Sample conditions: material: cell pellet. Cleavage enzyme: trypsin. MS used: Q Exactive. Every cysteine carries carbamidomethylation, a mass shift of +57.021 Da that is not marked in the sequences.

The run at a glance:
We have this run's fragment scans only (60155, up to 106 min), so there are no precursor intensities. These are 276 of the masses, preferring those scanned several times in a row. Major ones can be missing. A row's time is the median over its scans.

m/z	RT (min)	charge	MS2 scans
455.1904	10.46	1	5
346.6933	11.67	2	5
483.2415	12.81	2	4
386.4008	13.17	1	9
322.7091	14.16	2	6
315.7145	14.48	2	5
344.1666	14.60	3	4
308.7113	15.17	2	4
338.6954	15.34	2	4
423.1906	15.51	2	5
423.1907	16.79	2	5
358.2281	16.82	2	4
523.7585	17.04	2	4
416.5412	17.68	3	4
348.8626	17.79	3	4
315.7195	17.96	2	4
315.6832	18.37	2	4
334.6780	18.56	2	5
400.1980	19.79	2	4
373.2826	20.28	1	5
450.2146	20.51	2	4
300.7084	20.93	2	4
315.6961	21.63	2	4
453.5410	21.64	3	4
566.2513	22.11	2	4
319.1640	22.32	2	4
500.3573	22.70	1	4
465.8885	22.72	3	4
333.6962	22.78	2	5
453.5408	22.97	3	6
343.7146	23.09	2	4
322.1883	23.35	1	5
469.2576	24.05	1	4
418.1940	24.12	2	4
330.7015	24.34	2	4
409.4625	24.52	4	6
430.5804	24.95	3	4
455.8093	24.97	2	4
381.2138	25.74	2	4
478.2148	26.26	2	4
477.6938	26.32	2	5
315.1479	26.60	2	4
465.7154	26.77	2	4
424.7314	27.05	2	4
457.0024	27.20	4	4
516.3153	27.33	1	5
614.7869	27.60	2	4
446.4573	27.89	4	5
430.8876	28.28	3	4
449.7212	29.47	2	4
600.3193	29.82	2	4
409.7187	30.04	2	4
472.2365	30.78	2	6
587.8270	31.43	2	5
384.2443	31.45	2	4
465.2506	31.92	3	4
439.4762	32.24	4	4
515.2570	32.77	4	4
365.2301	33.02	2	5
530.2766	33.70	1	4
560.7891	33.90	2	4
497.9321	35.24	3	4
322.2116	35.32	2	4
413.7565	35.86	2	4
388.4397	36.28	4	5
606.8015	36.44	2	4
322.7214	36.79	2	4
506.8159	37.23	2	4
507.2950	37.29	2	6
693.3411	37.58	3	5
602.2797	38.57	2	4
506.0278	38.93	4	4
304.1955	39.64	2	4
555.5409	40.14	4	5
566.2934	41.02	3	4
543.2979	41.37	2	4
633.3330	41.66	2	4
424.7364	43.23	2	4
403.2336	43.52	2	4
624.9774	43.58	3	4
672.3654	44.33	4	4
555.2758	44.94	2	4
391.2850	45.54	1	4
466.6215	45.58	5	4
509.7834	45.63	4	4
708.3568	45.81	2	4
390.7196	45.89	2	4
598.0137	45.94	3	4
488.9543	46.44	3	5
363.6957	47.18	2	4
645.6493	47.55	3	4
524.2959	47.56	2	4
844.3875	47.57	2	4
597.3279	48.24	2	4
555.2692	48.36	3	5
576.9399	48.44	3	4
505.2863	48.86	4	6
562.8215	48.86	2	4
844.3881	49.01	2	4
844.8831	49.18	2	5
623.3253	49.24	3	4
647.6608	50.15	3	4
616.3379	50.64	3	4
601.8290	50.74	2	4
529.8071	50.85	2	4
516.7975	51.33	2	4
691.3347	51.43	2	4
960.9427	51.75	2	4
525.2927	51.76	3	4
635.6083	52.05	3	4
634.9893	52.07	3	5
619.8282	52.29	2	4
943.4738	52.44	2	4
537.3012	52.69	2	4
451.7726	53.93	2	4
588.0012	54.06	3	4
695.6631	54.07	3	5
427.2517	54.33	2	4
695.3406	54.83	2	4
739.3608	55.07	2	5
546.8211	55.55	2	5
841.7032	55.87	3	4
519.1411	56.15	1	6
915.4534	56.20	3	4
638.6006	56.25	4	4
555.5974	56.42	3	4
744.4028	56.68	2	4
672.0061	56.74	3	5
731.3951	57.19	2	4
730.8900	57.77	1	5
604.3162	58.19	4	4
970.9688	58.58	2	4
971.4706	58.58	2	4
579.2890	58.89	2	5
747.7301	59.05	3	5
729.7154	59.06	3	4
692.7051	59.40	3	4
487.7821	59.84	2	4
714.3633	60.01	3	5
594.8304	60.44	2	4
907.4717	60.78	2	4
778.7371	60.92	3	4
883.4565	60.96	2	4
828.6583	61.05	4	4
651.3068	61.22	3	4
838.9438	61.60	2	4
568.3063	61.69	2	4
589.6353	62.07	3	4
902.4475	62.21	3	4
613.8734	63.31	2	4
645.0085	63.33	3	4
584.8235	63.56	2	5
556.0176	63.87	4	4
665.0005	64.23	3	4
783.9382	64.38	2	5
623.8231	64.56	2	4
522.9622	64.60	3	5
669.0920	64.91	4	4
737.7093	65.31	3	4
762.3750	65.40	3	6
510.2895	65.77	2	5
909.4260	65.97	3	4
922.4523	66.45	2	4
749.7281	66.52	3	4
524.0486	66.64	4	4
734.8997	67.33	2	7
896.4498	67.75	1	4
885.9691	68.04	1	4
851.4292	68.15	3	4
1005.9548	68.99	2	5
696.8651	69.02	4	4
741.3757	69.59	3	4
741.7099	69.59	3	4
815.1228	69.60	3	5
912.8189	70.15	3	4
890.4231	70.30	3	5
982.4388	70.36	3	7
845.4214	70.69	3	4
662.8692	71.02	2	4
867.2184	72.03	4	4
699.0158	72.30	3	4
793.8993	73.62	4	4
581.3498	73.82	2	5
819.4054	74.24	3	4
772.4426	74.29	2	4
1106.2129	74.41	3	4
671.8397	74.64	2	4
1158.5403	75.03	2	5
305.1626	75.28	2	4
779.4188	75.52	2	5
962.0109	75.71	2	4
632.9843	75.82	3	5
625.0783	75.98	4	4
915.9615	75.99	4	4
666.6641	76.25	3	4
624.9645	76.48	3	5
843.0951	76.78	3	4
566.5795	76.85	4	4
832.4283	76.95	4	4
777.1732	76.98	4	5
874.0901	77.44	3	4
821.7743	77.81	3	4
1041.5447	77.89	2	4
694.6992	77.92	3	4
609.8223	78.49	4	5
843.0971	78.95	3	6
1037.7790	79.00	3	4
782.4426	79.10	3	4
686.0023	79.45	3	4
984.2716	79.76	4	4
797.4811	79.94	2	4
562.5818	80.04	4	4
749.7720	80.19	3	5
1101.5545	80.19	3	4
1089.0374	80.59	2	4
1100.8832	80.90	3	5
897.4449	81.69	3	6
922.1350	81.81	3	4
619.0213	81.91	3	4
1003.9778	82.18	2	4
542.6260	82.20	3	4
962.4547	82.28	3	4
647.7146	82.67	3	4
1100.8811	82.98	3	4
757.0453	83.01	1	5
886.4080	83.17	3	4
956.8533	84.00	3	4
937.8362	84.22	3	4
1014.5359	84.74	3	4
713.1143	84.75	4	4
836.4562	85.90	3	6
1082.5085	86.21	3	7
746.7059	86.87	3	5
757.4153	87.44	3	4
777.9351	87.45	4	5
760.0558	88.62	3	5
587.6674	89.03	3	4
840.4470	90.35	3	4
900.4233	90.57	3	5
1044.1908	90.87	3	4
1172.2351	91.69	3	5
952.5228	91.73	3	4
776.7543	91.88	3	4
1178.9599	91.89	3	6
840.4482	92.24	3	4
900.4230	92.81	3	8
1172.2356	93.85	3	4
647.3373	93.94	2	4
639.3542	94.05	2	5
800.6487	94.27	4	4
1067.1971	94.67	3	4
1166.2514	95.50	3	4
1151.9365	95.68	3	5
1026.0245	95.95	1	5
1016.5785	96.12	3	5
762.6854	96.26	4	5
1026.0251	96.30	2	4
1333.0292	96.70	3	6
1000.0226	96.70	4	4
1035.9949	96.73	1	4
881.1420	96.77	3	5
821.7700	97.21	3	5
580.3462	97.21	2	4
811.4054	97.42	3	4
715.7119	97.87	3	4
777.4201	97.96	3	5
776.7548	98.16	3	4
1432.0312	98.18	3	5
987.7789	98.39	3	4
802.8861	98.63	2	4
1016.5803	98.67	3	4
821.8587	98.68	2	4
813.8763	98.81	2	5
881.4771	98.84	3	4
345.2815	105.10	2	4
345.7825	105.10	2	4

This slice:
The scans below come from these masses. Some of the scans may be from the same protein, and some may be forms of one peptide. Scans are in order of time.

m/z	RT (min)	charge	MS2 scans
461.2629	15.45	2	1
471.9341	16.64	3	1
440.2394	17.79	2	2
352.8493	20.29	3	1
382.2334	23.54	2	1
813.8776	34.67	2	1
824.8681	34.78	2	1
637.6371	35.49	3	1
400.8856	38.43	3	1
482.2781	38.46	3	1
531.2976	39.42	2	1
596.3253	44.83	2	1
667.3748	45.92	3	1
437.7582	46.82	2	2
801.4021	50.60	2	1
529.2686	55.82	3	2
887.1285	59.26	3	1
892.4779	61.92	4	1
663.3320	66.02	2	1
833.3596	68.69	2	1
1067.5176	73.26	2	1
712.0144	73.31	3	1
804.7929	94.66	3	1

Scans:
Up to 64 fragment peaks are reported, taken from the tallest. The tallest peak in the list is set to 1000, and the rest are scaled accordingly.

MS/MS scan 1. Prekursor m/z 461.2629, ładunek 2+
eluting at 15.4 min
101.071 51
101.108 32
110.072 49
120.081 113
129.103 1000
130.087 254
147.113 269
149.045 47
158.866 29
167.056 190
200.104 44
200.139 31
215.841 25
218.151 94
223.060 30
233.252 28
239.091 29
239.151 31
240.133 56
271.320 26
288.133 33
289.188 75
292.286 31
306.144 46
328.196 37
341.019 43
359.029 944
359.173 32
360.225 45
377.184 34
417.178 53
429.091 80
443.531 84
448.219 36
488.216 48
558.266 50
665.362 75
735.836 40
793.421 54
Top hit: KQASFAAAK
ID confidence: 99%
Competing matches: n/a
Annotated peaks:
101.071 51 Q immonium
101.108 32 a1
110.072 49 ?
120.081 113 F immonium
129.103 1000 y1-H2O
130.087 254 y1-NH3
147.113 269 y1
149.045 47 ?
158.866 29 ?
167.056 190 ?
200.104 44 ?
200.139 31 y2-H2O
215.841 25 ?
218.151 94 y2
223.060 30 ?
233.252 28 ?
239.091 29 ?
239.151 31 b2-H2O
240.133 56 b2-NH3
271.320 26 ?
288.133 33 internal-ASF-H2O
289.188 75 y3
292.286 31 ?
306.144 46 internal-ASF
328.196 37 b3
341.019 43 ?
359.029 944 ?
359.173 32 ?
360.225 45 y4
377.184 34 internal-ASFA
417.178 53 ?
429.091 80 ?
443.531 84 ?
448.219 36 ?
488.216 48 ?
558.266 50 ?
665.362 75 y7
735.836 40 ?
793.421 54 y8

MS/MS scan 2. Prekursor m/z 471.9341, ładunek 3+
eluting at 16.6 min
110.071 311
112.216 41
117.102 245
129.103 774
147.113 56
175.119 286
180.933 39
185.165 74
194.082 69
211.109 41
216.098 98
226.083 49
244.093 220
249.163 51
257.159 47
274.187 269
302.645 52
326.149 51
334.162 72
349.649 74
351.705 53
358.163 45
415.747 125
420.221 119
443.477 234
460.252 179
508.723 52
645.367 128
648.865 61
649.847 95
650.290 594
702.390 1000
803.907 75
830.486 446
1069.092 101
Top hit: VQNELKGGKGEVR
ID confidence: 99%
Competing matches: n/a
Annotated peaks:
110.071 311 ?
112.216 41 ?
117.102 245 ?
129.103 774 ?
147.113 56 ?
175.119 286 y1
180.933 39 ?
185.165 74 ?
194.082 69 ?
211.109 41 b2-NH3
216.098 98 internal-NE-CO
226.083 49 internal-NE-H2O
244.093 220 internal-NE
249.163 51 ?
257.159 47 y2-NH3
274.187 269 y2
302.645 52 ?
326.149 51 ?
334.162 72 ?
349.649 74 ?
351.705 53 ?
358.163 45 ?
415.747 125 y8²⁺
420.221 119 ?
443.477 234 ?
460.252 179 y4
508.723 52 ?
645.367 128 y6
648.865 61 ?
649.847 95 ?
650.290 594 ?
702.390 1000 y7
803.907 75 ?
830.486 446 y8
1069.092 101 ?

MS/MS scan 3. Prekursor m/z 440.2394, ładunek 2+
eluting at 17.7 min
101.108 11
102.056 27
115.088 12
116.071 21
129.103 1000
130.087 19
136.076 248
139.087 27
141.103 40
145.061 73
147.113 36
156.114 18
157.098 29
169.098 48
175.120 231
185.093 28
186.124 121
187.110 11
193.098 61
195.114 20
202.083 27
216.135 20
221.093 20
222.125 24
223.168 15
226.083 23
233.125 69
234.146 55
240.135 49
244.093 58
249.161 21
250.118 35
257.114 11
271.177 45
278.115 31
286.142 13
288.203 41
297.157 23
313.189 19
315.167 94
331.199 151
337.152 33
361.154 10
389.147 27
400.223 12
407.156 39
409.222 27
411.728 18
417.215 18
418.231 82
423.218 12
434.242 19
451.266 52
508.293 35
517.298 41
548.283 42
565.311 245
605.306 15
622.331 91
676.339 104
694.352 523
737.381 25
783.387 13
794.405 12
Top hit: GKENYLR
ID confidence: 99%
Competing matches: n/a
Annotated peaks:
101.108 11 K immonium
102.056 27 E immonium
115.088 12 ?
116.071 21 ?
129.103 1000 ?
130.087 19 ?
136.076 248 Y immonium
139.087 27 ?
141.103 40 ?
145.061 73 ?
147.113 36 ?
156.114 18 ?
157.098 29 ?
169.098 48 b2-NH3
175.120 231 y1
185.093 28 ?
186.124 121 b2
187.110 11 ?
193.098 61 ?
195.114 20 ?
202.083 27 ?
216.135 20 ?
221.093 20 ?
222.125 24 ?
223.168 15 ?
226.083 23 internal-EN-H2O
233.125 69 ?
234.146 55 ?
240.135 49 ?
244.093 58 internal-EN
249.161 21 ?
250.118 35 internal-NY-CO
257.114 11 ?
271.177 45 y2-NH3
278.115 31 internal-NY
286.142 13 ?
288.203 41 y2
297.157 23 b3-H2O
313.189 19 ?
315.167 94 b3
331.199 151 ?
337.152 33 ?
361.154 10 ?
389.147 27 internal-ENY-H2O
400.223 12 ?
407.156 39 internal-ENY
409.222 27 ?
411.728 18 y6²⁺
417.215 18 ?
418.231 82 ?
423.218 12 ?
434.242 19 y3-NH3
451.266 52 y3
508.293 35 ?
517.298 41 ?
548.283 42 y4-NH3
565.311 245 y4
605.306 15 ?
622.331 91 ?
676.339 104 y5-H2O
694.352 523 y5
737.381 25 ?
783.387 13 ?
794.405 12 ?
Further peaks fit a co-eluting peptide: SGGYVSPSK, charge 2, m/z 441.22; its peaks: 145.061 = b2, 147.113 = y1, 202.083 = b3, 234.146 = y2, 331.199 = y3, 418.231 = y4, 517.298 = y5, 737.381 = y7, 794.405 = y8

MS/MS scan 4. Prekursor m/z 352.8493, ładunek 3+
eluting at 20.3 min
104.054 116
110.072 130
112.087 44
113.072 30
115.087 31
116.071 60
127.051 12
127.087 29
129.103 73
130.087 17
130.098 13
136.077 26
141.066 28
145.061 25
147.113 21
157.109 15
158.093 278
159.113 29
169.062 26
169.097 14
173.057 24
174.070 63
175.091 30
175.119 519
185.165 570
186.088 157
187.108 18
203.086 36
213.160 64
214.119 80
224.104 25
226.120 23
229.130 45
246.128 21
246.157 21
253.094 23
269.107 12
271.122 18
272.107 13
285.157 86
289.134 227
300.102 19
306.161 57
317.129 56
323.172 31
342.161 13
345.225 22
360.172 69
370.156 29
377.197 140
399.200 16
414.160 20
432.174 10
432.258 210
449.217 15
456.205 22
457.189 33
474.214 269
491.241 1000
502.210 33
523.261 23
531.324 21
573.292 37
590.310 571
Top hit: unassigned

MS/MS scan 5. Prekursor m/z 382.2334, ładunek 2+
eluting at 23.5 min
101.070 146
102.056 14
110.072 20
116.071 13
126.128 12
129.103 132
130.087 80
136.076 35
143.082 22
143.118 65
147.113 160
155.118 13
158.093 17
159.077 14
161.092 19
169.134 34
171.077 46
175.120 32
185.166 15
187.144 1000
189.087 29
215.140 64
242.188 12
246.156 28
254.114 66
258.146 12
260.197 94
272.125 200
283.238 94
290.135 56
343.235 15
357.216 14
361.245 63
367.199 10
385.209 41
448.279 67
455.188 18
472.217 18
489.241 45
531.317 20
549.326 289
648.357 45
Top hit: TITSTLK
ID confidence: 95%
Competing matches: n/a
Annotated peaks:
101.070 146 ?
102.056 14 ?
110.072 20 ?
116.071 13 ?
126.128 12 ?
129.103 132 y1-H2O
130.087 80 y1-NH3
136.076 35 ?
143.082 22 ?
143.118 65 ?
147.113 160 y1
155.118 13 ?
158.093 17 ?
159.077 14 ?
161.092 19 internal-TS-CO
169.134 34 ?
171.077 46 internal-TS-H2O
175.120 32 ?
185.166 15 ?
187.144 1000 a2
189.087 29 internal-TS
215.140 64 b2
242.188 12 y2-H2O
246.156 28 ?
254.114 66 ?
258.146 12 ?
260.197 94 y2
272.125 200 internal-TST-H2O
283.238 94 ?
290.135 56 internal-TST
343.235 15 y3-H2O
357.216 14 ?
361.245 63 y3
367.199 10 ?
385.209 41 b4-H2O
448.279 67 y4
455.188 18 ?
472.217 18 ?
489.241 45 ?
531.317 20 y5-H2O
549.326 289 y5
648.357 45 ?

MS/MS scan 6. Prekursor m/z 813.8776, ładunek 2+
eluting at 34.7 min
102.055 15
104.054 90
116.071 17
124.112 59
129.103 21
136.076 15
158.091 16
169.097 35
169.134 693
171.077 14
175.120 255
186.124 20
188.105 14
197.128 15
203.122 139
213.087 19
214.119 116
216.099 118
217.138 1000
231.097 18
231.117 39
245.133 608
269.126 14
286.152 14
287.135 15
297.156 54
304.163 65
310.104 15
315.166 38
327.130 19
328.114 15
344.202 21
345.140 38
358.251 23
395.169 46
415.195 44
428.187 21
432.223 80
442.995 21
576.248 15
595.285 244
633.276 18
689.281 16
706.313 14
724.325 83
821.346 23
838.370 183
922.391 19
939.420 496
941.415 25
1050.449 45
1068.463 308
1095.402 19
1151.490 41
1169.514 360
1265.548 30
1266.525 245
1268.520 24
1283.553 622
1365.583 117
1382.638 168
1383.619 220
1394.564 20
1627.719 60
Top hit: IMVNTETNEYQER
ID confidence: 99%
Competing matches: n/a
Annotated peaks:
102.055 15 E immonium
104.054 90 M immonium
116.071 17 ?
124.112 59 ?
129.103 21 ?
136.076 15 Y immonium
158.091 16 y1-NH3
169.097 35 ?
169.134 693 ?
171.077 14 ?
175.120 255 y1
186.124 20 internal-VN-CO
188.105 14 internal-NT-CO
197.128 15 ?
203.122 139 internal-MV-CO
213.087 19 internal-TE-H2O
214.119 116 internal-VN
216.099 118 internal-NT
217.138 1000 a2
231.097 18 internal-TE
231.117 39 internal-MV
245.133 608 b2
269.126 14 ?
286.152 14 y2-H2O
287.135 15 y2-NH3
297.156 54 internal-VNT-H2O
304.163 65 y2
310.104 15 ?
315.166 38 internal-VNT
327.130 19 internal-NTE-H2O
328.114 15 ?
344.202 21 b3
345.140 38 internal-NTE
358.251 23 ?
395.169 46 ?
415.195 44 y3-NH3
428.187 21 ?
432.223 80 y3
442.995 21 ?
576.248 15 y9-H2O²⁺
595.285 244 y4
633.276 18 y10-H2O²⁺
689.281 16 ?
706.313 14 y5-H2O
724.325 83 y5
821.346 23 y6-NH3
838.370 183 y6
922.391 19 y7-NH3
939.420 496 y7
941.415 25 ?
1050.449 45 y8-H2O
1068.463 308 y8
1095.402 19 ?
1151.490 41 y9-H2O
1169.514 360 y9
1265.548 30 y10-H2O
1266.525 245 y10-NH3
1268.520 24 ?
1283.553 622 y10
1365.583 117 ?
1382.638 168 ?
1383.619 220 ?
1394.564 20 ?
1627.719 60 ?

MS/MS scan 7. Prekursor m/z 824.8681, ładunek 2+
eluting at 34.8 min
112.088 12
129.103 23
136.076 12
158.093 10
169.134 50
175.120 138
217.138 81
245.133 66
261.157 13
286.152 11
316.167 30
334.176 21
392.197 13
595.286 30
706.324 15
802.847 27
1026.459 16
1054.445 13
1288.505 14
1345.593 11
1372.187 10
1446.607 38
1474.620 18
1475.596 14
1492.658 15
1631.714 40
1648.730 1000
Top hit: IMVNTETNEYQER and a sodium ion in place of a proton (+21.982 Da), position not fixed by the fragments
ID confidence: 40%
Competing matches: n/a
Annotated peaks:
112.088 12 R-NH3 immonium
129.103 23 ?
136.076 12 Y immonium
158.093 10 y1-NH3
169.134 50 ?
175.120 138 y1
217.138 81 a2
245.133 66 b2
261.157 13 ?
286.152 11 y2-H2O
316.167 30 ?
334.176 21 ?
392.197 13 ?
595.286 30 y4
706.324 15 y5-H2O
802.847 27 ?
1026.459 16 a9
1054.445 13 b9
1288.505 14 y10-NH3
1345.593 11 ?
1372.187 10 ?
1446.607 38 ?
1474.620 18 b12
1475.596 14 ?
1492.658 15 ?
1631.714 40 ?
1648.730 1000 precursor

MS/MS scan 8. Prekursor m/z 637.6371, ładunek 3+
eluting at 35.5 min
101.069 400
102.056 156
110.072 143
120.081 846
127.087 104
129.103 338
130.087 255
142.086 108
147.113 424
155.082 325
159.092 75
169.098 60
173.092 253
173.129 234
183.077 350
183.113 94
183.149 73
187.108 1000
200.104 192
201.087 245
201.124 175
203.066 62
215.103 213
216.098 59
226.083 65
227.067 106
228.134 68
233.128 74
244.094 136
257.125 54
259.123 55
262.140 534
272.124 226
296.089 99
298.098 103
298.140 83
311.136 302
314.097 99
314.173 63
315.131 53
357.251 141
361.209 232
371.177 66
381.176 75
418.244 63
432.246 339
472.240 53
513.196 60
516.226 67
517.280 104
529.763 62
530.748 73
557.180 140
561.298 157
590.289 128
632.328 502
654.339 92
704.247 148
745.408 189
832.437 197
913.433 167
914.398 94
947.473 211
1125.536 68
Top hit: LNNEDSIEMFKGDRDK
ID confidence: 90%
Competing matches: n/a
Annotated peaks:
101.069 400 ?
102.056 156 E immonium
110.072 143 ?
120.081 846 F immonium
127.087 104 ?
129.103 338 y1-H2O
130.087 255 y1-NH3
142.086 108 ?
147.113 424 y1
155.082 325 ?
159.092 75 ?
169.098 60 ?
173.092 253 ?
173.129 234 ?
183.077 350 ?
183.113 94 ?
183.149 73 ?
187.108 1000 ?
200.104 192 ?
201.087 245 ?
201.124 175 ?
203.066 62 ?
215.103 213 ?
216.098 59 ?
226.083 65 ?
227.067 106 ?
228.134 68 b2
233.128 74 ?
244.094 136 ?
257.125 54 ?
259.123 55 ?
262.140 534 y2
272.124 226 ?
296.089 99 ?
298.098 103 ?
298.140 83 ?
311.136 302 ?
314.097 99 ?
314.173 63 ?
315.131 53 ?
357.251 141 ?
361.209 232 ?
371.177 66 ?
381.176 75 ?
418.244 63 y3
432.246 339 ?
472.240 53 ?
513.196 60 ?
516.226 67 ?
517.280 104 ?
529.763 62 ?
530.748 73 ?
557.180 140 ?
561.298 157 ?
590.289 128 y5
632.328 502 ?
654.339 92 ?
704.247 148 ?
745.408 189 ?
832.437 197 ?
913.433 167 ?
914.398 94 ?
947.473 211 ?
1125.536 68 y9
Further peaks fit a co-eluting peptide: EAQDSLAEAVDK, charge 2, m/z 638.31; its peaks: 201.087 = b2, 361.209 = y3, 432.246 = y4, 632.328 = y6, 745.408 = y7, 832.437 = y8, 947.473 = y9

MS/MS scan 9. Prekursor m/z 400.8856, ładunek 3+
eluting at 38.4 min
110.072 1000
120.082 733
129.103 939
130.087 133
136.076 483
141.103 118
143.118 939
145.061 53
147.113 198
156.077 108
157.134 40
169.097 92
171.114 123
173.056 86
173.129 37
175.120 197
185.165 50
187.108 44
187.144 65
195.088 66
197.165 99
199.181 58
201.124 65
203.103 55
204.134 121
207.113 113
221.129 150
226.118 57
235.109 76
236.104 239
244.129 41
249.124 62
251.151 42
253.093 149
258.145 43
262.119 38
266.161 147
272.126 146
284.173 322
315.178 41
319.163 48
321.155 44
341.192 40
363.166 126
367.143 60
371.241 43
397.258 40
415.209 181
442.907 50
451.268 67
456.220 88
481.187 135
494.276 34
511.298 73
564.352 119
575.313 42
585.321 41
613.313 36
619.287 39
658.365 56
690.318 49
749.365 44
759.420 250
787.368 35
Top hit: AVDGVTFNLHK
ID confidence: 99%
Competing matches: n/a
Annotated peaks:
110.072 1000 H immonium
120.082 733 F immonium
129.103 939 y1-H2O
130.087 133 y1-NH3
136.076 483 ?
141.103 118 ?
143.118 939 a2
145.061 53 internal-DG-CO
147.113 198 y1
156.077 108 ?
157.134 40 ?
169.097 92 ?
171.114 123 b2
173.056 86 internal-DG
173.129 37 internal-VT-CO
175.120 197 ?
185.165 50 ?
187.108 44 ?
187.144 65 ?
195.088 66 ?
197.165 99 ?
199.181 58 ?
201.124 65 internal-VT
203.103 55 ?
204.134 121 ?
207.113 113 ?
221.129 150 internal-TF-CO
226.118 57 ?
235.109 76 ?
236.104 239 ?
244.129 41 ?
249.124 62 internal-TF
251.151 42 internal-LH
253.093 149 ?
258.145 43 a3
262.119 38 internal-FN
266.161 147 y2-H2O
272.126 146 internal-VDG
284.173 322 y2
315.178 41 ?
319.163 48 ?
321.155 44 ?
341.192 40 ?
363.166 126 internal-TFN
367.143 60 ?
371.241 43 ?
397.258 40 y3
415.209 181 ?
442.907 50 ?
451.268 67 ?
456.220 88 ?
481.187 135 ?
494.276 34 y4-NH3
511.298 73 y4
564.352 119 ?
575.313 42 ?
585.321 41 ?
613.313 36 ?
619.287 39 ?
658.365 56 y5
690.318 49 ?
749.365 44 ?
759.420 250 y6
787.368 35 b8-NH3

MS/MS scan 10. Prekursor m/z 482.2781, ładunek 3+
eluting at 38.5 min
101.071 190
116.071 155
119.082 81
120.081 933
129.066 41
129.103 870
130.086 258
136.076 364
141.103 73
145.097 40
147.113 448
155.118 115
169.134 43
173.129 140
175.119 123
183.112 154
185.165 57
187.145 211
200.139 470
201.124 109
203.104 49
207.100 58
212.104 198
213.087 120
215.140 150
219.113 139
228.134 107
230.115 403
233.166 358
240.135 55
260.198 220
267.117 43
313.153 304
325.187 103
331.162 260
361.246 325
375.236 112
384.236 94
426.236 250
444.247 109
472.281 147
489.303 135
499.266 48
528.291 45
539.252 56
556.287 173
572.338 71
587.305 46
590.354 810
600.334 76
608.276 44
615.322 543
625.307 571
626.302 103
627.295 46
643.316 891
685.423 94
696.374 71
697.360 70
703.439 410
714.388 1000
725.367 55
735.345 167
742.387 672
Top hit: NLRDGSVLTQTIK
ID confidence: 99%
Competing matches: n/a
Annotated peaks:
101.071 190 Q immonium
116.071 155 ?
119.082 81 ?
120.081 933 ?
129.066 41 ?
129.103 870 y1-H2O
130.086 258 y1-NH3
136.076 364 ?
141.103 73 ?
145.097 40 ?
147.113 448 y1
155.118 115 ?
169.134 43 ?
173.129 140 ?
175.119 123 ?
183.112 154 ?
185.165 57 ?
187.145 211 internal-LT-CO
200.139 470 a2
201.124 109 ?
203.104 49 ?
207.100 58 ?
212.104 198 internal-TQ-H2O
213.087 120 ?
215.140 150 internal-LT
219.113 139 ?
228.134 107 b2
230.115 403 internal-TQ
233.166 358 ?
240.135 55 ?
260.198 220 y2
267.117 43 ?
313.153 304 b6-H2O²⁺
325.187 103 ?
331.162 260 internal-TQT
361.246 325 y3
375.236 112 ?
384.236 94 b3
426.236 250 ?
444.247 109 internal-LTQT
472.281 147 y4-NH3
489.303 135 y4
499.266 48 b4
528.291 45 a5
539.252 56 b5-NH3
556.287 173 b5
572.338 71 y5-H2O
587.305 46 ?
590.354 810 y5
600.334 76 y11-H2O²⁺
608.276 44 ?
615.322 543 a6
625.307 571 b6-H2O
626.302 103 b6-NH3
627.295 46 ?
643.316 891 b6
685.423 94 y6-H2O
696.374 71 ?
697.360 70 ?
703.439 410 y6
714.388 1000 a7
725.367 55 b7-NH3
735.345 167 ?
742.387 672 b7

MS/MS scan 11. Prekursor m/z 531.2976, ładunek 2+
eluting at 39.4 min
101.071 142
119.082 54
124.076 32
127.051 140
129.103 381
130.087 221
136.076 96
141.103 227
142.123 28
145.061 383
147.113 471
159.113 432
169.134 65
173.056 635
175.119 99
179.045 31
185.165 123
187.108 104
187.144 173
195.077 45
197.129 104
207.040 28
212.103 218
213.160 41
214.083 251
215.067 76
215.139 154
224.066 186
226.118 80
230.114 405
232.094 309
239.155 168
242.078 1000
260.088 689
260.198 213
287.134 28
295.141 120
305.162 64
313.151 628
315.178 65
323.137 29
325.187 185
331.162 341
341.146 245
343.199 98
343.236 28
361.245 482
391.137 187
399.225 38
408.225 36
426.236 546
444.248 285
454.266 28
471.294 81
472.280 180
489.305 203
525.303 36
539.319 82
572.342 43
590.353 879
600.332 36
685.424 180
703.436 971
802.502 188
Against scan 10, the neutral mass is about 383.23 Da lighter. Recurring here: that scan's y1, y2, y3, y4, y5 and y6. Moved by the same mass: scan 10's b5 to 173.056 (b2 here), b6 to 260.088 (b3 here).
Top hit: DGSVLTQTIK
ID confidence: 99%
Competing matches: n/a
Annotated peaks:
101.071 142 Q immonium
119.082 54 ?
124.076 32 ?
127.051 140 ?
129.103 381 y1-H2O
130.087 221 y1-NH3
136.076 96 ?
141.103 227 ?
142.123 28 ?
145.061 383 a2
147.113 471 y1
159.113 432 internal-SV-CO
169.134 65 ?
173.056 635 b2
175.119 99 ?
179.045 31 ?
185.165 123 internal-VL-CO
187.108 104 internal-SV
187.144 173 internal-LT-CO
195.077 45 ?
197.129 104 internal-LT-H2O
207.040 28 ?
212.103 218 internal-TQ-H2O
213.160 41 internal-VL
214.083 251 ?
215.067 76 ?
215.139 154 internal-LT
224.066 186 ?
226.118 80 ?
230.114 405 internal-TQ
232.094 309 a3
239.155 168 ?
242.078 1000 b3-H2O
260.088 689 b3
260.198 213 y2
287.134 28 ?
295.141 120 ?
305.162 64 ?
313.151 628 internal-TQT-H2O
315.178 65 ?
323.137 29 ?
325.187 185 internal-LTQ-H2O
331.162 341 internal-TQT
341.146 245 b4-H2O
343.199 98 internal-LTQ
343.236 28 y3-H2O
361.245 482 y3
391.137 187 ?
399.225 38 ?
408.225 36 ?
426.236 546 ?
444.248 285 internal-LTQT
454.266 28 ?
471.294 81 y4-H2O
472.280 180 y4-NH3
489.305 203 y4
525.303 36 ?
539.319 82 ?
572.342 43 y5-H2O
590.353 879 y5
600.332 36 ?
685.424 180 y6-H2O
703.436 971 y6
802.502 188 y7

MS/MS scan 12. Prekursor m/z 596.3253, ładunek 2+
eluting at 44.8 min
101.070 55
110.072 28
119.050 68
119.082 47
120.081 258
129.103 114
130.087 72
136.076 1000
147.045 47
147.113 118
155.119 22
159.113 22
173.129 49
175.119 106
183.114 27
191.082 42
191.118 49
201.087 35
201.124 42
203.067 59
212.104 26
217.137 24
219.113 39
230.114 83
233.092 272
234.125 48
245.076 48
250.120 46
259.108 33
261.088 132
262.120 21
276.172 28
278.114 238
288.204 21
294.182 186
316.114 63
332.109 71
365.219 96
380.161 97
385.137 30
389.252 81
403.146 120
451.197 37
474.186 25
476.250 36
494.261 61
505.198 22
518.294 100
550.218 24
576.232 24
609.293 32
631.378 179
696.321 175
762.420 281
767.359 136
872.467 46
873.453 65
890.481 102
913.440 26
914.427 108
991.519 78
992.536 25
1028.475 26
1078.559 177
Top hit: ISTQMIETIR
ID confidence: 99%
Competing matches: n/a
Annotated peaks:
101.070 55 Q immonium
110.072 28 ?
119.050 68 ?
119.082 47 ?
120.081 258 ?
129.103 114 ?
130.087 72 ?
136.076 1000 ?
147.045 47 ?
147.113 118 ?
155.119 22 ?
159.113 22 ?
173.129 49 a2
175.119 106 y1
183.114 27 b2-H2O
191.082 42 ?
191.118 49 ?
201.087 35 ?
201.124 42 b2
203.067 59 ?
212.104 26 ?
217.137 24 ?
219.113 39 ?
230.114 83 ?
233.092 272 ?
234.125 48 ?
245.076 48 ?
250.120 46 ?
259.108 33 ?
261.088 132 ?
262.120 21 ?
276.172 28 ?
278.114 238 ?
288.204 21 y2
294.182 186 ?
316.114 63 ?
332.109 71 ?
365.219 96 ?
380.161 97 ?
385.137 30 ?
389.252 81 y3
403.146 120 ?
451.197 37 ?
474.186 25 ?
476.250 36 ?
494.261 61 ?
505.198 22 ?
518.294 100 y4
550.218 24 ?
576.232 24 ?
609.293 32 ?
631.378 179 y5
696.321 175 ?
762.420 281 y6
767.359 136 ?
872.467 46 y7-H2O
873.453 65 y7-NH3
890.481 102 y7
913.440 26 ?
914.427 108 ?
991.519 78 y8
992.536 25 ?
1028.475 26 ?
1078.559 177 y9
Further peaks fit a co-eluting peptide: YNFASDEAFK, charge 2, m/z 596.27; its peaks: 147.113 = y1, 278.114 = b2, 294.182 = y2, 365.219 = y3, 494.261 = y4, 609.293 = y5, 696.321 = y6, 767.359 = y7, 914.427 = y8, 1028.475 = y9

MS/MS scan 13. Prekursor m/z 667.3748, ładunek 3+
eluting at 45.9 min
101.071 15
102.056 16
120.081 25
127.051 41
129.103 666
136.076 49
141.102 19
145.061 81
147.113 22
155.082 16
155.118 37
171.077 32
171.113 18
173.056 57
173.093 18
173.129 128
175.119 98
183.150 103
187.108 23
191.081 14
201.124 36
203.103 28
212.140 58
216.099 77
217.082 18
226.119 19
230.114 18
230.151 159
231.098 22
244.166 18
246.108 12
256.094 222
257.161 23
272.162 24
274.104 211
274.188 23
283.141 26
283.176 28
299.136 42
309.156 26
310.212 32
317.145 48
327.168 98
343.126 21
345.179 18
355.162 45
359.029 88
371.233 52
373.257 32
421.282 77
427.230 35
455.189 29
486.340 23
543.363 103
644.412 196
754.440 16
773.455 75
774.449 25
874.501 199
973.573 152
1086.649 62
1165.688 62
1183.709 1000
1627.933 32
Top hit: GDTVSGATKPIVTETGLVVR
ID confidence: 99%
Competing matches: n/a
Annotated peaks:
101.071 15 ?
102.056 16 E immonium
120.081 25 ?
127.051 41 ?
129.103 666 ?
136.076 49 ?
141.102 19 ?
145.061 81 a2
147.113 22 ?
155.082 16 internal-AT-H2O
155.118 37 ?
171.077 32 ?
171.113 18 internal-GL
173.056 57 b2
173.093 18 internal-AT
173.129 128 internal-TV-CO
175.119 98 y1
183.150 103 ?
187.108 23 internal-VS
191.081 14 ?
201.124 36 internal-TV
203.103 28 internal-TE-CO
212.140 58 internal-TK-H2O
216.099 77 internal-SGA
217.082 18 internal-DT
226.119 19 ?
230.114 18 internal-GAT
230.151 159 internal-TK
231.098 22 internal-TE
244.166 18 ?
246.108 12 a3
256.094 222 b3-H2O
257.161 23 y2-NH3
272.162 24 internal-TGL
274.104 211 b3
274.188 23 y2
283.141 26 ?
283.176 28 ?
299.136 42 ?
309.156 26 ?
310.212 32 internal-PIV
317.145 48 internal-SGAT
327.168 98 ?
343.126 21 ?
345.179 18 internal-TVSG
355.162 45 b4-H2O
359.029 88 ?
371.233 52 internal-TGLV
373.257 32 y3
421.282 77 ?
427.230 35 ?
455.189 29 ?
486.340 23 y4
543.363 103 y5
644.412 196 y6
754.440 16 ?
773.455 75 y7
774.449 25 ?
874.501 199 y8
973.573 152 y9
1086.649 62 y10
1165.688 62 y11-H2O
1183.709 1000 y11
1627.933 32 y16

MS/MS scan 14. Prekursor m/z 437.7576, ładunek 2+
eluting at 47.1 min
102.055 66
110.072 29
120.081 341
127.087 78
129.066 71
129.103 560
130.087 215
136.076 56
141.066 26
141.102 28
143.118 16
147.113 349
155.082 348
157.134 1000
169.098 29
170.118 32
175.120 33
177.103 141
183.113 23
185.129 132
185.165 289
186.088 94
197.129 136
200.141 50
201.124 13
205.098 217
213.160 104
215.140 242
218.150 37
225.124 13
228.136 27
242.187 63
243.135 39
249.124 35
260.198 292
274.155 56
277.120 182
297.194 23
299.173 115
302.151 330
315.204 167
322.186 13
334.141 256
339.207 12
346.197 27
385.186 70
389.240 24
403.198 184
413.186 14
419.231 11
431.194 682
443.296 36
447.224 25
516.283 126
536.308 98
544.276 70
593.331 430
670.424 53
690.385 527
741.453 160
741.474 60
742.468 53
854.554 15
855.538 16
Top hit: AIPGFEIK
ID confidence: 99%
Competing matches: n/a
Annotated peaks:
102.055 66 E immonium
110.072 29 ?
120.081 341 F immonium
127.087 78 ?
129.066 71 ?
129.103 560 y1-H2O
130.087 215 y1-NH3
136.076 56 ?
141.066 26 ?
141.102 28 ?
143.118 16 ?
147.113 349 y1
155.082 348 ?
157.134 1000 a2
169.098 29 ?
170.118 32 ?
175.120 33 ?
177.103 141 ?
183.113 23 ?
185.129 132 b2
185.165 289 ?
186.088 94 ?
197.129 136 ?
200.141 50 ?
201.124 13 ?
205.098 217 ?
213.160 104 ?
215.140 242 ?
218.150 37 ?
225.124 13 ?
228.136 27 ?
242.187 63 y2-H2O
243.135 39 ?
249.124 35 ?
260.198 292 y2
274.155 56 ?
277.120 182 ?
297.194 23 ?
299.173 115 ?
302.151 330 internal-PGF
315.204 167 ?
322.186 13 ?
334.141 256 internal-GFE
339.207 12 b4
346.197 27 ?
385.186 70 ?
389.240 24 y3
403.198 184 ?
413.186 14 ?
419.231 11 ?
431.194 682 internal-PGFE
443.296 36 ?
447.224 25 internal-GFEI
516.283 126 ?
536.308 98 y4
544.276 70 internal-PGFEI
593.331 430 y5
670.424 53 ?
690.385 527 y6
741.453 160 ?
741.474 60 ?
742.468 53 ?
854.554 15 ?
855.538 16 ?
Further peaks fit a co-eluting peptide: EIIVLANLKPAK, charge 3, m/z 436.95; its peaks: 218.150 = y2, 243.135 = b2, 315.204 = y3, 443.296 = y4, 670.424 = y6, 854.554 = y8

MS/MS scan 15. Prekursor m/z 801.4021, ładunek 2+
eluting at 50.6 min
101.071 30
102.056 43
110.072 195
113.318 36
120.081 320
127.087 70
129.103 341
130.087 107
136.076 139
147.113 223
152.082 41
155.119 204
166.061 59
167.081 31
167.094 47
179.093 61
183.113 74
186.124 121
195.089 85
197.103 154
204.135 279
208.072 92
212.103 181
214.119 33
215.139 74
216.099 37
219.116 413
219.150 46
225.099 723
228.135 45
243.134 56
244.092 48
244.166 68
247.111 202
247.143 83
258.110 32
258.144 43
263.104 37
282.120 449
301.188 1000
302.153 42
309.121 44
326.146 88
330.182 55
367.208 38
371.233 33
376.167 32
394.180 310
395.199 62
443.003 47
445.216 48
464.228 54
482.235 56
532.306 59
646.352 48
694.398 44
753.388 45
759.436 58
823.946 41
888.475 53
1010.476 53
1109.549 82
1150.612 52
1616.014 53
Top hit: M[Oxidation]VFVVEQSENYIK
ID confidence: 99%
Competing matches: n/a
Annotated peaks:
101.071 30 Q immonium
102.056 43 E immonium
110.072 195 ?
113.318 36 ?
120.081 320 F immonium
127.087 70 ?
129.103 341 y1-H2O
130.087 107 y1-NH3
136.076 139 Y immonium
147.113 223 y1
152.082 41 ?
155.119 204 ?
166.061 59 ?
167.081 31 ?
167.094 47 ?
179.093 61 ?
183.113 74 b2-CH4SO
186.124 121 ?
195.089 85 ?
197.103 154 ?
204.135 279 ?
208.072 92 ?
212.103 181 ?
214.119 33 ?
215.139 74 ?
216.099 37 ?
219.116 413 a2
219.150 46 ?
225.099 723 ?
228.135 45 ?
243.134 56 ?
244.092 48 ?
244.166 68 ?
247.111 202 b2
247.143 83 ?
258.110 32 ?
258.144 43 ?
263.104 37 ?
282.120 449 ?
301.188 1000 ?
302.153 42 ?
309.121 44 ?
326.146 88 ?
330.182 55 b3-CH4SO
367.208 38 ?
371.233 33 ?
376.167 32 b3-H2O
394.180 310 b3
395.199 62 ?
443.003 47 ?
445.216 48 ?
464.228 54 ?
482.235 56 ?
532.306 59 ?
646.352 48 ?
694.398 44 ?
753.388 45 ?
759.436 58 ?
823.946 41 ?
888.475 53 ?
1010.476 53 y8
1109.549 82 y9
1150.612 52 ?
1616.014 53 ?
Further peaks fit a co-eluting peptide: LEPNNFEINTNLGK, charge 2, m/z 801.91; its peaks: 204.135 = y2, 243.134 = b2, 532.306 = y5, 646.352 = y6, 759.436 = y7, 888.475 = y8

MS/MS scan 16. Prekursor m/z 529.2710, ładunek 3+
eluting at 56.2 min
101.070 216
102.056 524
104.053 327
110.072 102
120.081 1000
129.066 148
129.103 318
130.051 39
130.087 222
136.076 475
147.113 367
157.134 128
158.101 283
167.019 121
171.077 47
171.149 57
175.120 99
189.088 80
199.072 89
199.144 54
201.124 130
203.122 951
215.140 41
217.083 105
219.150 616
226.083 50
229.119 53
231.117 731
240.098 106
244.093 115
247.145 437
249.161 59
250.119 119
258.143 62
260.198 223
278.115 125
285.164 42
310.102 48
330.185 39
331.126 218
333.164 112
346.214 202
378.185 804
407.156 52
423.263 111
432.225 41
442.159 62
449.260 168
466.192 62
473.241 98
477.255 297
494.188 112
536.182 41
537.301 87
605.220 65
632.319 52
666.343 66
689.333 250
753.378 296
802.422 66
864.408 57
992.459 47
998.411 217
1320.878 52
Relative to scan 15, the neutral mass is about 16.00 Da lighter. Recurring here: that scan's y1. Moved by the same mass: scan 15's b2 to 231.117, b3 to 378.185.
Top hit: MVFVVEQSENYIK
ID confidence: 99%
Competing matches: n/a
Annotated peaks:
101.070 216 Q immonium
102.056 524 E immonium
104.053 327 M immonium
110.072 102 ?
120.081 1000 F immonium
129.066 148 ?
129.103 318 y1-H2O
130.051 39 ?
130.087 222 y1-NH3
136.076 475 Y immonium
147.113 367 y1
157.134 128 ?
158.101 283 ?
167.019 121 ?
171.077 47 ?
171.149 57 internal-VV-CO
175.120 99 ?
189.088 80 internal-SE-CO
199.072 89 internal-SE-H2O
199.144 54 internal-VV
201.124 130 internal-VE-CO
203.122 951 a2
215.140 41 ?
217.083 105 internal-SE
219.150 616 internal-VF-CO
226.083 50 internal-EN-H2O
229.119 53 internal-VE
231.117 731 b2
240.098 106 ?
244.093 115 internal-EN
247.145 437 internal-VF
249.161 59 ?
250.119 119 internal-NY-CO
258.143 62 ?
260.198 223 y2
278.115 125 internal-NY
285.164 42 ?
310.102 48 ?
330.185 39 ?
331.126 218 internal-SEN
333.164 112 ?
346.214 202 internal-VFV
378.185 804 b3
407.156 52 internal-ENY
423.263 111 y3
432.225 41 ?
442.159 62 ?
449.260 168 a4
466.192 62 ?
473.241 98 ?
477.255 297 b4
494.188 112 internal-SENY
536.182 41 ?
537.301 87 y4
605.220 65 ?
632.319 52 ?
666.343 66 y5
689.333 250 ?
753.378 296 y6
802.422 66 ?
864.408 57 y7-NH3
992.459 47 y8-H2O
998.411 217 ?
1320.878 52 ?

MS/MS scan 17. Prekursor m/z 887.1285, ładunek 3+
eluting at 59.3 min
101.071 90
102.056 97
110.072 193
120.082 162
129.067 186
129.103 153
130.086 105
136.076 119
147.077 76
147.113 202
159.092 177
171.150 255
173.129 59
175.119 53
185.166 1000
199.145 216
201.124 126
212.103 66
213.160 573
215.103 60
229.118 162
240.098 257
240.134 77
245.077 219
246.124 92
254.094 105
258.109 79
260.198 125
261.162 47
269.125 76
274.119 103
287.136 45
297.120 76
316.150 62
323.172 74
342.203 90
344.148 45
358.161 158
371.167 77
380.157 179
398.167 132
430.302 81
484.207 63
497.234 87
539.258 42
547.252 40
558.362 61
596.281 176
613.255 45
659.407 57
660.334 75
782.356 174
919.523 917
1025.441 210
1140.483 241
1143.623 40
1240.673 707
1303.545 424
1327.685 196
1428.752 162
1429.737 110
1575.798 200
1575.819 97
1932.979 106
Top hit: IVEQGTVDELFTSPSHPYTQGLIK
ID confidence: 99%
Competing matches: n/a
Annotated peaks:
101.071 90 Q immonium
102.056 97 E immonium
110.072 193 H immonium
120.082 162 F immonium
129.067 186 ?
129.103 153 y1-H2O
130.086 105 y1-NH3
136.076 119 Y immonium
147.077 76 ?
147.113 202 y1
159.092 177 ?
171.150 255 ?
173.129 59 internal-TV-CO
175.119 53 ?
185.166 1000 a2
199.145 216 ?
201.124 126 internal-TV
212.103 66 ?
213.160 573 b2
215.103 60 internal-VD
229.118 162 internal-VE
240.098 257 internal-EQ-H2O
240.134 77 ?
245.077 219 internal-DE
246.124 92 ?
254.094 105 ?
258.109 79 internal-EQ
260.198 125 y2
261.162 47 internal-LF
269.125 76 internal-QGT-H2O
274.119 103 ?
287.136 45 internal-QGT
297.120 76 ?
316.150 62 internal-TVD
323.172 74 ?
342.203 90 b3
344.148 45 internal-VDE
358.161 158 internal-DEL
371.167 77 ?
380.157 179 ?
398.167 132 ?
430.302 81 y4
484.207 63 ?
497.234 87 ?
539.258 42 ?
547.252 40 internal-PYTQG
558.362 61 y5
596.281 176 ?
613.255 45 ?
659.407 57 y6
660.334 75 internal-PYTQGL
782.356 174 ?
919.523 917 y8
1025.441 210 ?
1140.483 241 ?
1143.623 40 y10
1240.673 707 y11
1303.545 424 ?
1327.685 196 ?
1428.752 162 y13
1429.737 110 ?
1575.798 200 ?
1575.819 97 y14
1932.979 106 y17

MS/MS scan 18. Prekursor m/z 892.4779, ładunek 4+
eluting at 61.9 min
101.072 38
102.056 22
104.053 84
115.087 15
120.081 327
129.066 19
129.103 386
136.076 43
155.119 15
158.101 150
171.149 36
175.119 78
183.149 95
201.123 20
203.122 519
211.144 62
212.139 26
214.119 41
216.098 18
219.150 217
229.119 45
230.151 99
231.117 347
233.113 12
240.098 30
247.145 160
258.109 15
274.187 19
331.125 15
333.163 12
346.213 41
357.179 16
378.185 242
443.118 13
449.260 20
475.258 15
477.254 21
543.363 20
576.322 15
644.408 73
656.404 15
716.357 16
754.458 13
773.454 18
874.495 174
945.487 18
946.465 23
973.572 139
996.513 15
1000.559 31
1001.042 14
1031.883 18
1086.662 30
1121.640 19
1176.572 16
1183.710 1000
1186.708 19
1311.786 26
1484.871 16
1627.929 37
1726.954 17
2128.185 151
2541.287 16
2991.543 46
Against scan 13, the neutral mass is about 1566.78 Da heavier. Recurring here: that scan's y5, y6, y7, y8, y9, y10, y11 and y16.
Top hit: MVFVVEQSENYIKGDTVSGATKPIVTETGLVVR
ID confidence: 99%
Competing matches: n/a
Annotated peaks:
101.072 38 Q immonium
102.056 22 E immonium
104.053 84 M immonium
115.087 15 ?
120.081 327 F immonium
129.066 19 internal-GA
129.103 386 ?
136.076 43 Y immonium
155.119 15 ?
158.101 150 ?
171.149 36 ?
175.119 78 y1
183.149 95 internal-PI-CO
201.123 20 internal-TV
203.122 519 a2
211.144 62 internal-PI
212.139 26 internal-TK-H2O
214.119 41 ?
216.098 18 internal-QS
219.150 217 internal-VF-CO
229.119 45 internal-VE
230.151 99 internal-TK
231.117 347 b2
233.113 12 ?
240.098 30 internal-EQ-H2O
247.145 160 internal-VF
258.109 15 internal-EQ
274.187 19 y2
331.125 15 internal-SEN
333.163 12 ?
346.213 41 internal-VFV
357.179 16 internal-VEQ
378.185 242 b3
443.118 13 ?
449.260 20 a4
475.258 15 internal-FVVE
477.254 21 b4
543.363 20 y5
576.322 15 b5
644.408 73 y6
656.404 15 y12²⁺
716.357 16 ?
754.458 13 ?
773.454 18 y7
874.495 174 y8
945.487 18 ?
946.465 23 ?
973.572 139 y9
996.513 15 ?
1000.559 31 y20²⁺
1001.042 14 ?
1031.883 18 ?
1086.662 30 y10
1121.640 19 ?
1176.572 16 ?
1183.710 1000 y11
1186.708 19 ?
1311.786 26 y12
1484.871 16 ?
1627.929 37 y16
1726.954 17 ?
2128.185 151 y21
2541.287 16 ?
2991.543 46 y28

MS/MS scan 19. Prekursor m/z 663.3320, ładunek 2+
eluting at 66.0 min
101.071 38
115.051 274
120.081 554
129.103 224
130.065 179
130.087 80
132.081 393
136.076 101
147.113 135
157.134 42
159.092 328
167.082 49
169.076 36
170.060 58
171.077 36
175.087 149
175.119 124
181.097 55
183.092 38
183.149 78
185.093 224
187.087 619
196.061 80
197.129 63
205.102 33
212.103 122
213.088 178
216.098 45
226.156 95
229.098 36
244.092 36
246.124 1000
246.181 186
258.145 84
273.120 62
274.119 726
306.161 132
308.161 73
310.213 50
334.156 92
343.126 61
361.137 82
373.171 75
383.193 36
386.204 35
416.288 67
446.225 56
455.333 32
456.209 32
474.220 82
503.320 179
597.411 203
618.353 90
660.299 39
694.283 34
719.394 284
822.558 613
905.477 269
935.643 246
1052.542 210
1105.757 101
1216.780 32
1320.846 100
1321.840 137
Top hit: SWFWTDSGIVK
ID confidence: 99%
Competing matches: n/a
Annotated peaks:
101.071 38 ?
115.051 274 ?
120.081 554 F immonium
129.103 224 y1-H2O
130.065 179 ?
130.087 80 y1-NH3
132.081 393 ?
136.076 101 ?
147.113 135 y1
157.134 42 ?
159.092 328 W immonium
167.082 49 ?
169.076 36 ?
170.060 58 ?
171.077 36 ?
175.087 149 ?
175.119 124 ?
181.097 55 ?
183.092 38 ?
183.149 78 ?
185.093 224 ?
187.087 619 ?
196.061 80 ?
197.129 63 ?
205.102 33 ?
212.103 122 ?
213.088 178 ?
216.098 45 ?
226.156 95 ?
229.098 36 ?
244.092 36 ?
246.124 1000 a2
246.181 186 y2
258.145 84 internal-SGI
273.120 62 ?
274.119 726 b2
306.161 132 internal-WF-CO
308.161 73 ?
310.213 50 ?
334.156 92 internal-WF
343.126 61 ?
361.137 82 internal-TDSG
373.171 75 internal-DSGI
383.193 36 ?
386.204 35 ?
416.288 67 y4
446.225 56 ?
455.333 32 ?
456.209 32 ?
474.220 82 ?
503.320 179 y5
597.411 203 ?
618.353 90 ?
660.299 39 ?
694.283 34 ?
719.394 284 y7
822.558 613 ?
905.477 269 y8
935.643 246 ?
1052.542 210 y9
1105.757 101 ?
1216.780 32 ?
1320.846 100 ?
1321.840 137 ?
Further peaks fit a co-eluting peptide: DPLGTAISQGILPKPVIIR, charge 3, m/z 663.40; its peaks: 175.119 = y1, 213.088 = b2, 383.193 = b4, 597.411 = y5, 822.558 = y7, 935.643 = y8, 1320.846 = y12

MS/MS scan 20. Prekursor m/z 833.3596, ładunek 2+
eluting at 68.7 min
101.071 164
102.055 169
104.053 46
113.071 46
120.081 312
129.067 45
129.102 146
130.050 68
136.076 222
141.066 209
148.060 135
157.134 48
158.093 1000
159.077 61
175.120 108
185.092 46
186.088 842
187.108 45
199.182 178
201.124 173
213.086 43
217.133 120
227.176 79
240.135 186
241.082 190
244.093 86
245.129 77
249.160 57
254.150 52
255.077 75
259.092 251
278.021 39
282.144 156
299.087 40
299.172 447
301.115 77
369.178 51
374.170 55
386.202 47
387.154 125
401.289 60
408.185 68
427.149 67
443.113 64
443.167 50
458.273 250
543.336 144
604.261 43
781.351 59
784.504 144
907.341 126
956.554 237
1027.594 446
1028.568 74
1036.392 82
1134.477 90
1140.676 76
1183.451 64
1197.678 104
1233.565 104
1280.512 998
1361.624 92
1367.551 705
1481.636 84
Top hit: NAISPFEMYSVQEE plus a sodium ion in place of a proton (+21.982 Da), site not determined
ID confidence: 90%
Competing matches: n/a
Annotated peaks:
101.071 164 Q immonium
102.055 169 E immonium
104.053 46 M immonium
113.071 46 ?
120.081 312 F immonium
129.067 45 ?
129.102 146 ?
130.050 68 y1-H2O
136.076 222 Y immonium
141.066 209 ?
148.060 135 y1
157.134 48 ?
158.093 1000 a2
159.077 61 ?
175.120 108 ?
185.092 46 internal-SP
186.088 842 b2
187.108 45 internal-SV
199.182 178 ?
201.124 173 internal-IS
213.086 43 ?
217.133 120 internal-PF-CO
227.176 79 ?
240.135 186 ?
241.082 190 ?
244.093 86 ?
245.129 77 internal-PF
249.160 57 ?
254.150 52 ?
255.077 75 ?
259.092 251 ?
278.021 39 ?
282.144 156 b3-NH3
299.087 40 y2
299.172 447 b3
301.115 77 ?
369.178 51 b4-NH3
374.170 55 internal-PFE
386.202 47 b4
387.154 125 ?
401.289 60 ?
408.185 68 ?
427.149 67 y3
443.113 64 ?
443.167 50 ?
458.273 250 ?
543.336 144 ?
604.261 43 ?
781.351 59 ?
784.504 144 ?
907.341 126 y7
956.554 237 ?
1027.594 446 ?
1028.568 74 ?
1036.392 82 y8
1134.477 90 ?
1140.676 76 ?
1183.451 64 y9
1197.678 104 ?
1233.565 104 ?
1280.512 998 y10
1361.624 92 ?
1367.551 705 y11
1481.636 84 ?

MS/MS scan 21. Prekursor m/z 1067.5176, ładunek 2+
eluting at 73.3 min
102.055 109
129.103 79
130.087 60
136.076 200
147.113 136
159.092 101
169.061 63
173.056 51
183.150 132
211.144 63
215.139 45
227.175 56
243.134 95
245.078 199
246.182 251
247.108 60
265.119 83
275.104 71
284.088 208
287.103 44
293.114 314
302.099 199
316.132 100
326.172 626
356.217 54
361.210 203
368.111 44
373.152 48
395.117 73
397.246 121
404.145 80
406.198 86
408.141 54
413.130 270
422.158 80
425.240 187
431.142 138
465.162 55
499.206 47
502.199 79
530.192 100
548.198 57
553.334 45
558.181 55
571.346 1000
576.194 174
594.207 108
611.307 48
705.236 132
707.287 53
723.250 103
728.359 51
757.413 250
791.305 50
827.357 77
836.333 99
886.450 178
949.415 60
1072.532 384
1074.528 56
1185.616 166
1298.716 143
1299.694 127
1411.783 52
Top hit: EGDEYEILIWEGEPIDVK
ID confidence: 99%
Competing matches: n/a
Annotated peaks:
102.055 109 a1
129.103 79 y1-H2O
130.087 60 y1-NH3
136.076 200 Y immonium
147.113 136 y1
159.092 101 W immonium
169.061 63 b2-H2O
173.056 51 internal-GD
183.150 132 internal-PI-CO
211.144 63 internal-PI
215.139 45 internal-EI-CO
227.175 56 internal-IL
243.134 95 internal-EI
245.078 199 internal-DE
246.182 251 y2
247.108 60 ?
265.119 83 internal-EY-CO
275.104 71 internal-EY-H2O
284.088 208 b3-H2O
287.103 44 ?
293.114 314 internal-EY
302.099 199 b3
316.132 100 internal-WE
326.172 626 internal-PID
356.217 54 internal-EIL
361.210 203 y3
368.111 44 ?
373.152 48 internal-WEG
395.117 73 ?
397.246 121 ?
404.145 80 internal-EYE-H2O
406.198 86 internal-YEI
408.141 54 internal-DEY
413.130 270 b4-H2O
422.158 80 internal-EYE
425.240 187 internal-PIDV
431.142 138 b4
465.162 55 internal-GDEY
499.206 47 ?
502.199 79 ?
530.192 100 ?
548.198 57 ?
553.334 45 y5-H2O
558.181 55 ?
571.346 1000 y5
576.194 174 b5-H2O
594.207 108 b5
611.307 48 ?
705.236 132 b6-H2O
707.287 53 ?
723.250 103 b6
728.359 51 ?
757.413 250 y7
791.305 50 ?
827.357 77 ?
836.333 99 b7
886.450 178 y8
949.415 60 b8
1072.532 384 y9
1074.528 56 ?
1185.616 166 y10
1298.716 143 ?
1299.694 127 ?
1411.783 52 y12

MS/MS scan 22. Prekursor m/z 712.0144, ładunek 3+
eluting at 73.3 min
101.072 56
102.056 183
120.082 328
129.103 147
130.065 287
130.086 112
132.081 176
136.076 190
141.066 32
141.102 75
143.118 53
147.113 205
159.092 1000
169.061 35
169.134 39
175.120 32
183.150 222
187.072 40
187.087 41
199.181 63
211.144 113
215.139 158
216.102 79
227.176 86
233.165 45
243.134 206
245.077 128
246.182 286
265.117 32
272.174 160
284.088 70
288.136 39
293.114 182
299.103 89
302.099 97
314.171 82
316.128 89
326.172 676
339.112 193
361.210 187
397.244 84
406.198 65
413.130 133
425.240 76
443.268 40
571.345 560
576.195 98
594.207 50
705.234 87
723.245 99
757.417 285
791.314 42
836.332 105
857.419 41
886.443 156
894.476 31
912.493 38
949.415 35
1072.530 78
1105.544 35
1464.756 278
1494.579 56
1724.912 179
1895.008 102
The same neutral mass as scan 21, at another charge and at about the same time. Shared peaks include scan 21's b8, y1, y2, y3, y5, y7, y8 and y9.
Top hit: EGDEYEILIWEGEPIDVK
ID confidence: 99%
Competing matches: n/a
Annotated peaks:
101.072 56 ?
102.056 183 a1
120.082 328 ?
129.103 147 y1-H2O
130.065 287 ?
130.086 112 y1-NH3
132.081 176 ?
136.076 190 Y immonium
141.066 32 ?
141.102 75 ?
143.118 53 ?
147.113 205 y1
159.092 1000 W immonium
169.061 35 b2-H2O
169.134 39 ?
175.120 32 ?
183.150 222 internal-PI-CO
187.072 40 b2
187.087 41 ?
199.181 63 internal-IL-CO
211.144 113 internal-PI
215.139 158 internal-EI-CO
216.102 79 ?
227.176 86 internal-IL
233.165 45 ?
243.134 206 internal-EI
245.077 128 internal-DE
246.182 286 y2
265.117 32 internal-EY-CO
272.174 160 ?
284.088 70 b3-H2O
288.136 39 internal-WE-CO
293.114 182 internal-EY
299.103 89 ?
302.099 97 b3
314.171 82 ?
316.128 89 internal-WE
326.172 676 internal-PID
339.112 193 ?
361.210 187 y3
397.244 84 ?
406.198 65 internal-YEI
413.130 133 b4-H2O
425.240 76 internal-PIDV
443.268 40 ?
571.345 560 y5
576.195 98 b5-H2O
594.207 50 b5
705.234 87 b6-H2O
723.245 99 b6
757.417 285 y7
791.314 42 ?
836.332 105 b7
857.419 41 ?
886.443 156 y8
894.476 31 ?
912.493 38 ?
949.415 35 b8
1072.530 78 y9
1105.544 35 ?
1464.756 278 ?
1494.579 56 ?
1724.912 179 ?
1895.008 102 ?

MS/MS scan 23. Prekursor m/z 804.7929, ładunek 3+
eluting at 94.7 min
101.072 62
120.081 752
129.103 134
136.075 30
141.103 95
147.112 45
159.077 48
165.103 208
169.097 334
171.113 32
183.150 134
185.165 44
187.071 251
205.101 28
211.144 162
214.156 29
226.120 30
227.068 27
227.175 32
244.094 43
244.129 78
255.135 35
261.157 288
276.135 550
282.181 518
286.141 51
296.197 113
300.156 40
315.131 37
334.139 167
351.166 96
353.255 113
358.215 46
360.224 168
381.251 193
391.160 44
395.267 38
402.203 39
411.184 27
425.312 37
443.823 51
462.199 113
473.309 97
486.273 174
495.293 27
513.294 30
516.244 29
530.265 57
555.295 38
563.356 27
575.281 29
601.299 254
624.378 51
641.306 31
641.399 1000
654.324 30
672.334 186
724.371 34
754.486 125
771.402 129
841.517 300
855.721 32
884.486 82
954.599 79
Top hit: GEFQIPLFQDAVLLSIPALVNK
ID confidence: 99%
Competing matches: n/a
Annotated peaks:
101.072 62 Q immonium
120.081 752 F immonium
129.103 134 y1-H2O
136.075 30 ?
141.103 95 internal-PA-CO
147.112 45 y1
159.077 48 a2
165.103 208 ?
169.097 334 internal-PA
171.113 32 internal-AV
183.150 134 internal-IP-CO
185.165 44 ?
187.071 251 b2
205.101 28 ?
211.144 162 internal-IP
214.156 29 ?
226.120 30 ?
227.068 27 ?
227.175 32 internal-LL
244.094 43 internal-QD
244.129 78 y2-NH3
255.135 35 ?
261.157 288 y2
276.135 550 internal-FQ
282.181 518 internal-IPA
286.141 51 internal-DAV
296.197 113 ?
300.156 40 ?
315.131 37 internal-QDA
334.139 167 b3
351.166 96 ?
353.255 113 ?
358.215 46 internal-PLF
360.224 168 y3
381.251 193 internal-PALV
391.160 44 internal-FQD
395.267 38 internal-IPAL
402.203 39 ?
411.184 27 ?
425.312 37 ?
443.823 51 ?
462.199 113 b4
473.309 97 y4
486.273 174 internal-FQIP
495.293 27 internal-PALVN
513.294 30 ?
516.244 29 ?
530.265 57 ?
555.295 38 ?
563.356 27 ?
575.281 29 b5
601.299 254 internal-PLFQD
624.378 51 y6-NH3
641.306 31 ?
641.399 1000 y6
654.324 30 b6-H2O
672.334 186 b6
724.371 34 ?
754.486 125 y7
771.402 129 ?
841.517 300 y8
855.721 32 ?
884.486 82 ?
954.599 79 y9

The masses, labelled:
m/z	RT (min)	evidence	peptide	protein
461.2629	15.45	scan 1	KQASFAAAK	oppD
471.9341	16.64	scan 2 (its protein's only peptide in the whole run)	VQNELKGGKGEVR	Cupin domain protein (A0A0B7GUV0) (rests on one peptide)
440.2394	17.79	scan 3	GKENYLR	efp
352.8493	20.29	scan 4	unknown	-
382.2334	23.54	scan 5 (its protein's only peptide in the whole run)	TITSTLK	Methyl-accepting chemotaxis protein (S6A964) (rests on one peptide)
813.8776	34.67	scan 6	IMVNTETNEYQER	efp
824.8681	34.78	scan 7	IMVNTETNEYQER with a sodium ion in place of a proton (+21.982 Da) (unlocalised) (only a guess)	efp, if the peptide is right
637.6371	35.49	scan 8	LNNEDSIEMFKGDRDK	Uncharacterized protein (A0A0B7GWT7)
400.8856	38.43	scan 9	AVDGVTFNLHK	oppD
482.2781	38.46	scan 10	NLRDGSVLTQTIK	efp
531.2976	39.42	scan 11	DGSVLTQTIK	efp
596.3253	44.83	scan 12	ISTQMIETIR	oppD
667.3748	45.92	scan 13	GDTVSGATKPIVTETGLVVR	efp
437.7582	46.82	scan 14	AIPGFEIK	Uncharacterized protein (A0A0B7GWT7)
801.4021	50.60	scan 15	M[Oxidation]VFVVEQSENYIK	efp
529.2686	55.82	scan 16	MVFVVEQSENYIK	efp
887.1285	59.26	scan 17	IVEQGTVDELFTSPSHPYTQGLIK	oppD
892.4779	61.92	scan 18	MVFVVEQSENYIKGDTVSGATKPIVTETGLVVR	efp
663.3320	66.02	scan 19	SWFWTDSGIVK	oppD
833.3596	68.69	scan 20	NAISPFEMYSVQEE and a sodium ion in place of a proton (+21.982 Da), position not fixed by the fragments	Uncharacterized protein (A0A0B7GWT7)
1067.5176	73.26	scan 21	EGDEYEILIWEGEPIDVK	efp
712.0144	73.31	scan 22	EGDEYEILIWEGEPIDVK	efp
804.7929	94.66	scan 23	GEFQIPLFQDAVLLSIPALVNK	Uncharacterized protein (A0A0B7GWT7)

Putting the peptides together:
- Scans 1, 9, 12, 17 and 19: 5 peptides of ABC transporter ATP-binding protein (oppD, A0A0B7GUI8, Treponema phagedenis). These scans cover residues 18-39, 116-125, 240-263 and 341-349 of its 349 residues.
- Scans 3, 6, 10, 11, 13, 15, 16, 18, 21 and 22: 8 peptides of Elongation factor P (efp, A0A0B7GVF3, Treponema phagedenis). These scans cover residues 43-55, 100-124, 129-161 and 172-184 of its 187 residues. Scan 7 may belong here too.
- Scans 8, 14, 20 and 23: 4 peptides of Uncharacterized protein (FUT82_04225, A0A0B7GWT7, Treponema phagedenis). These scans cover residues 51-74, 97-118 and 121-134 of its 134 residues.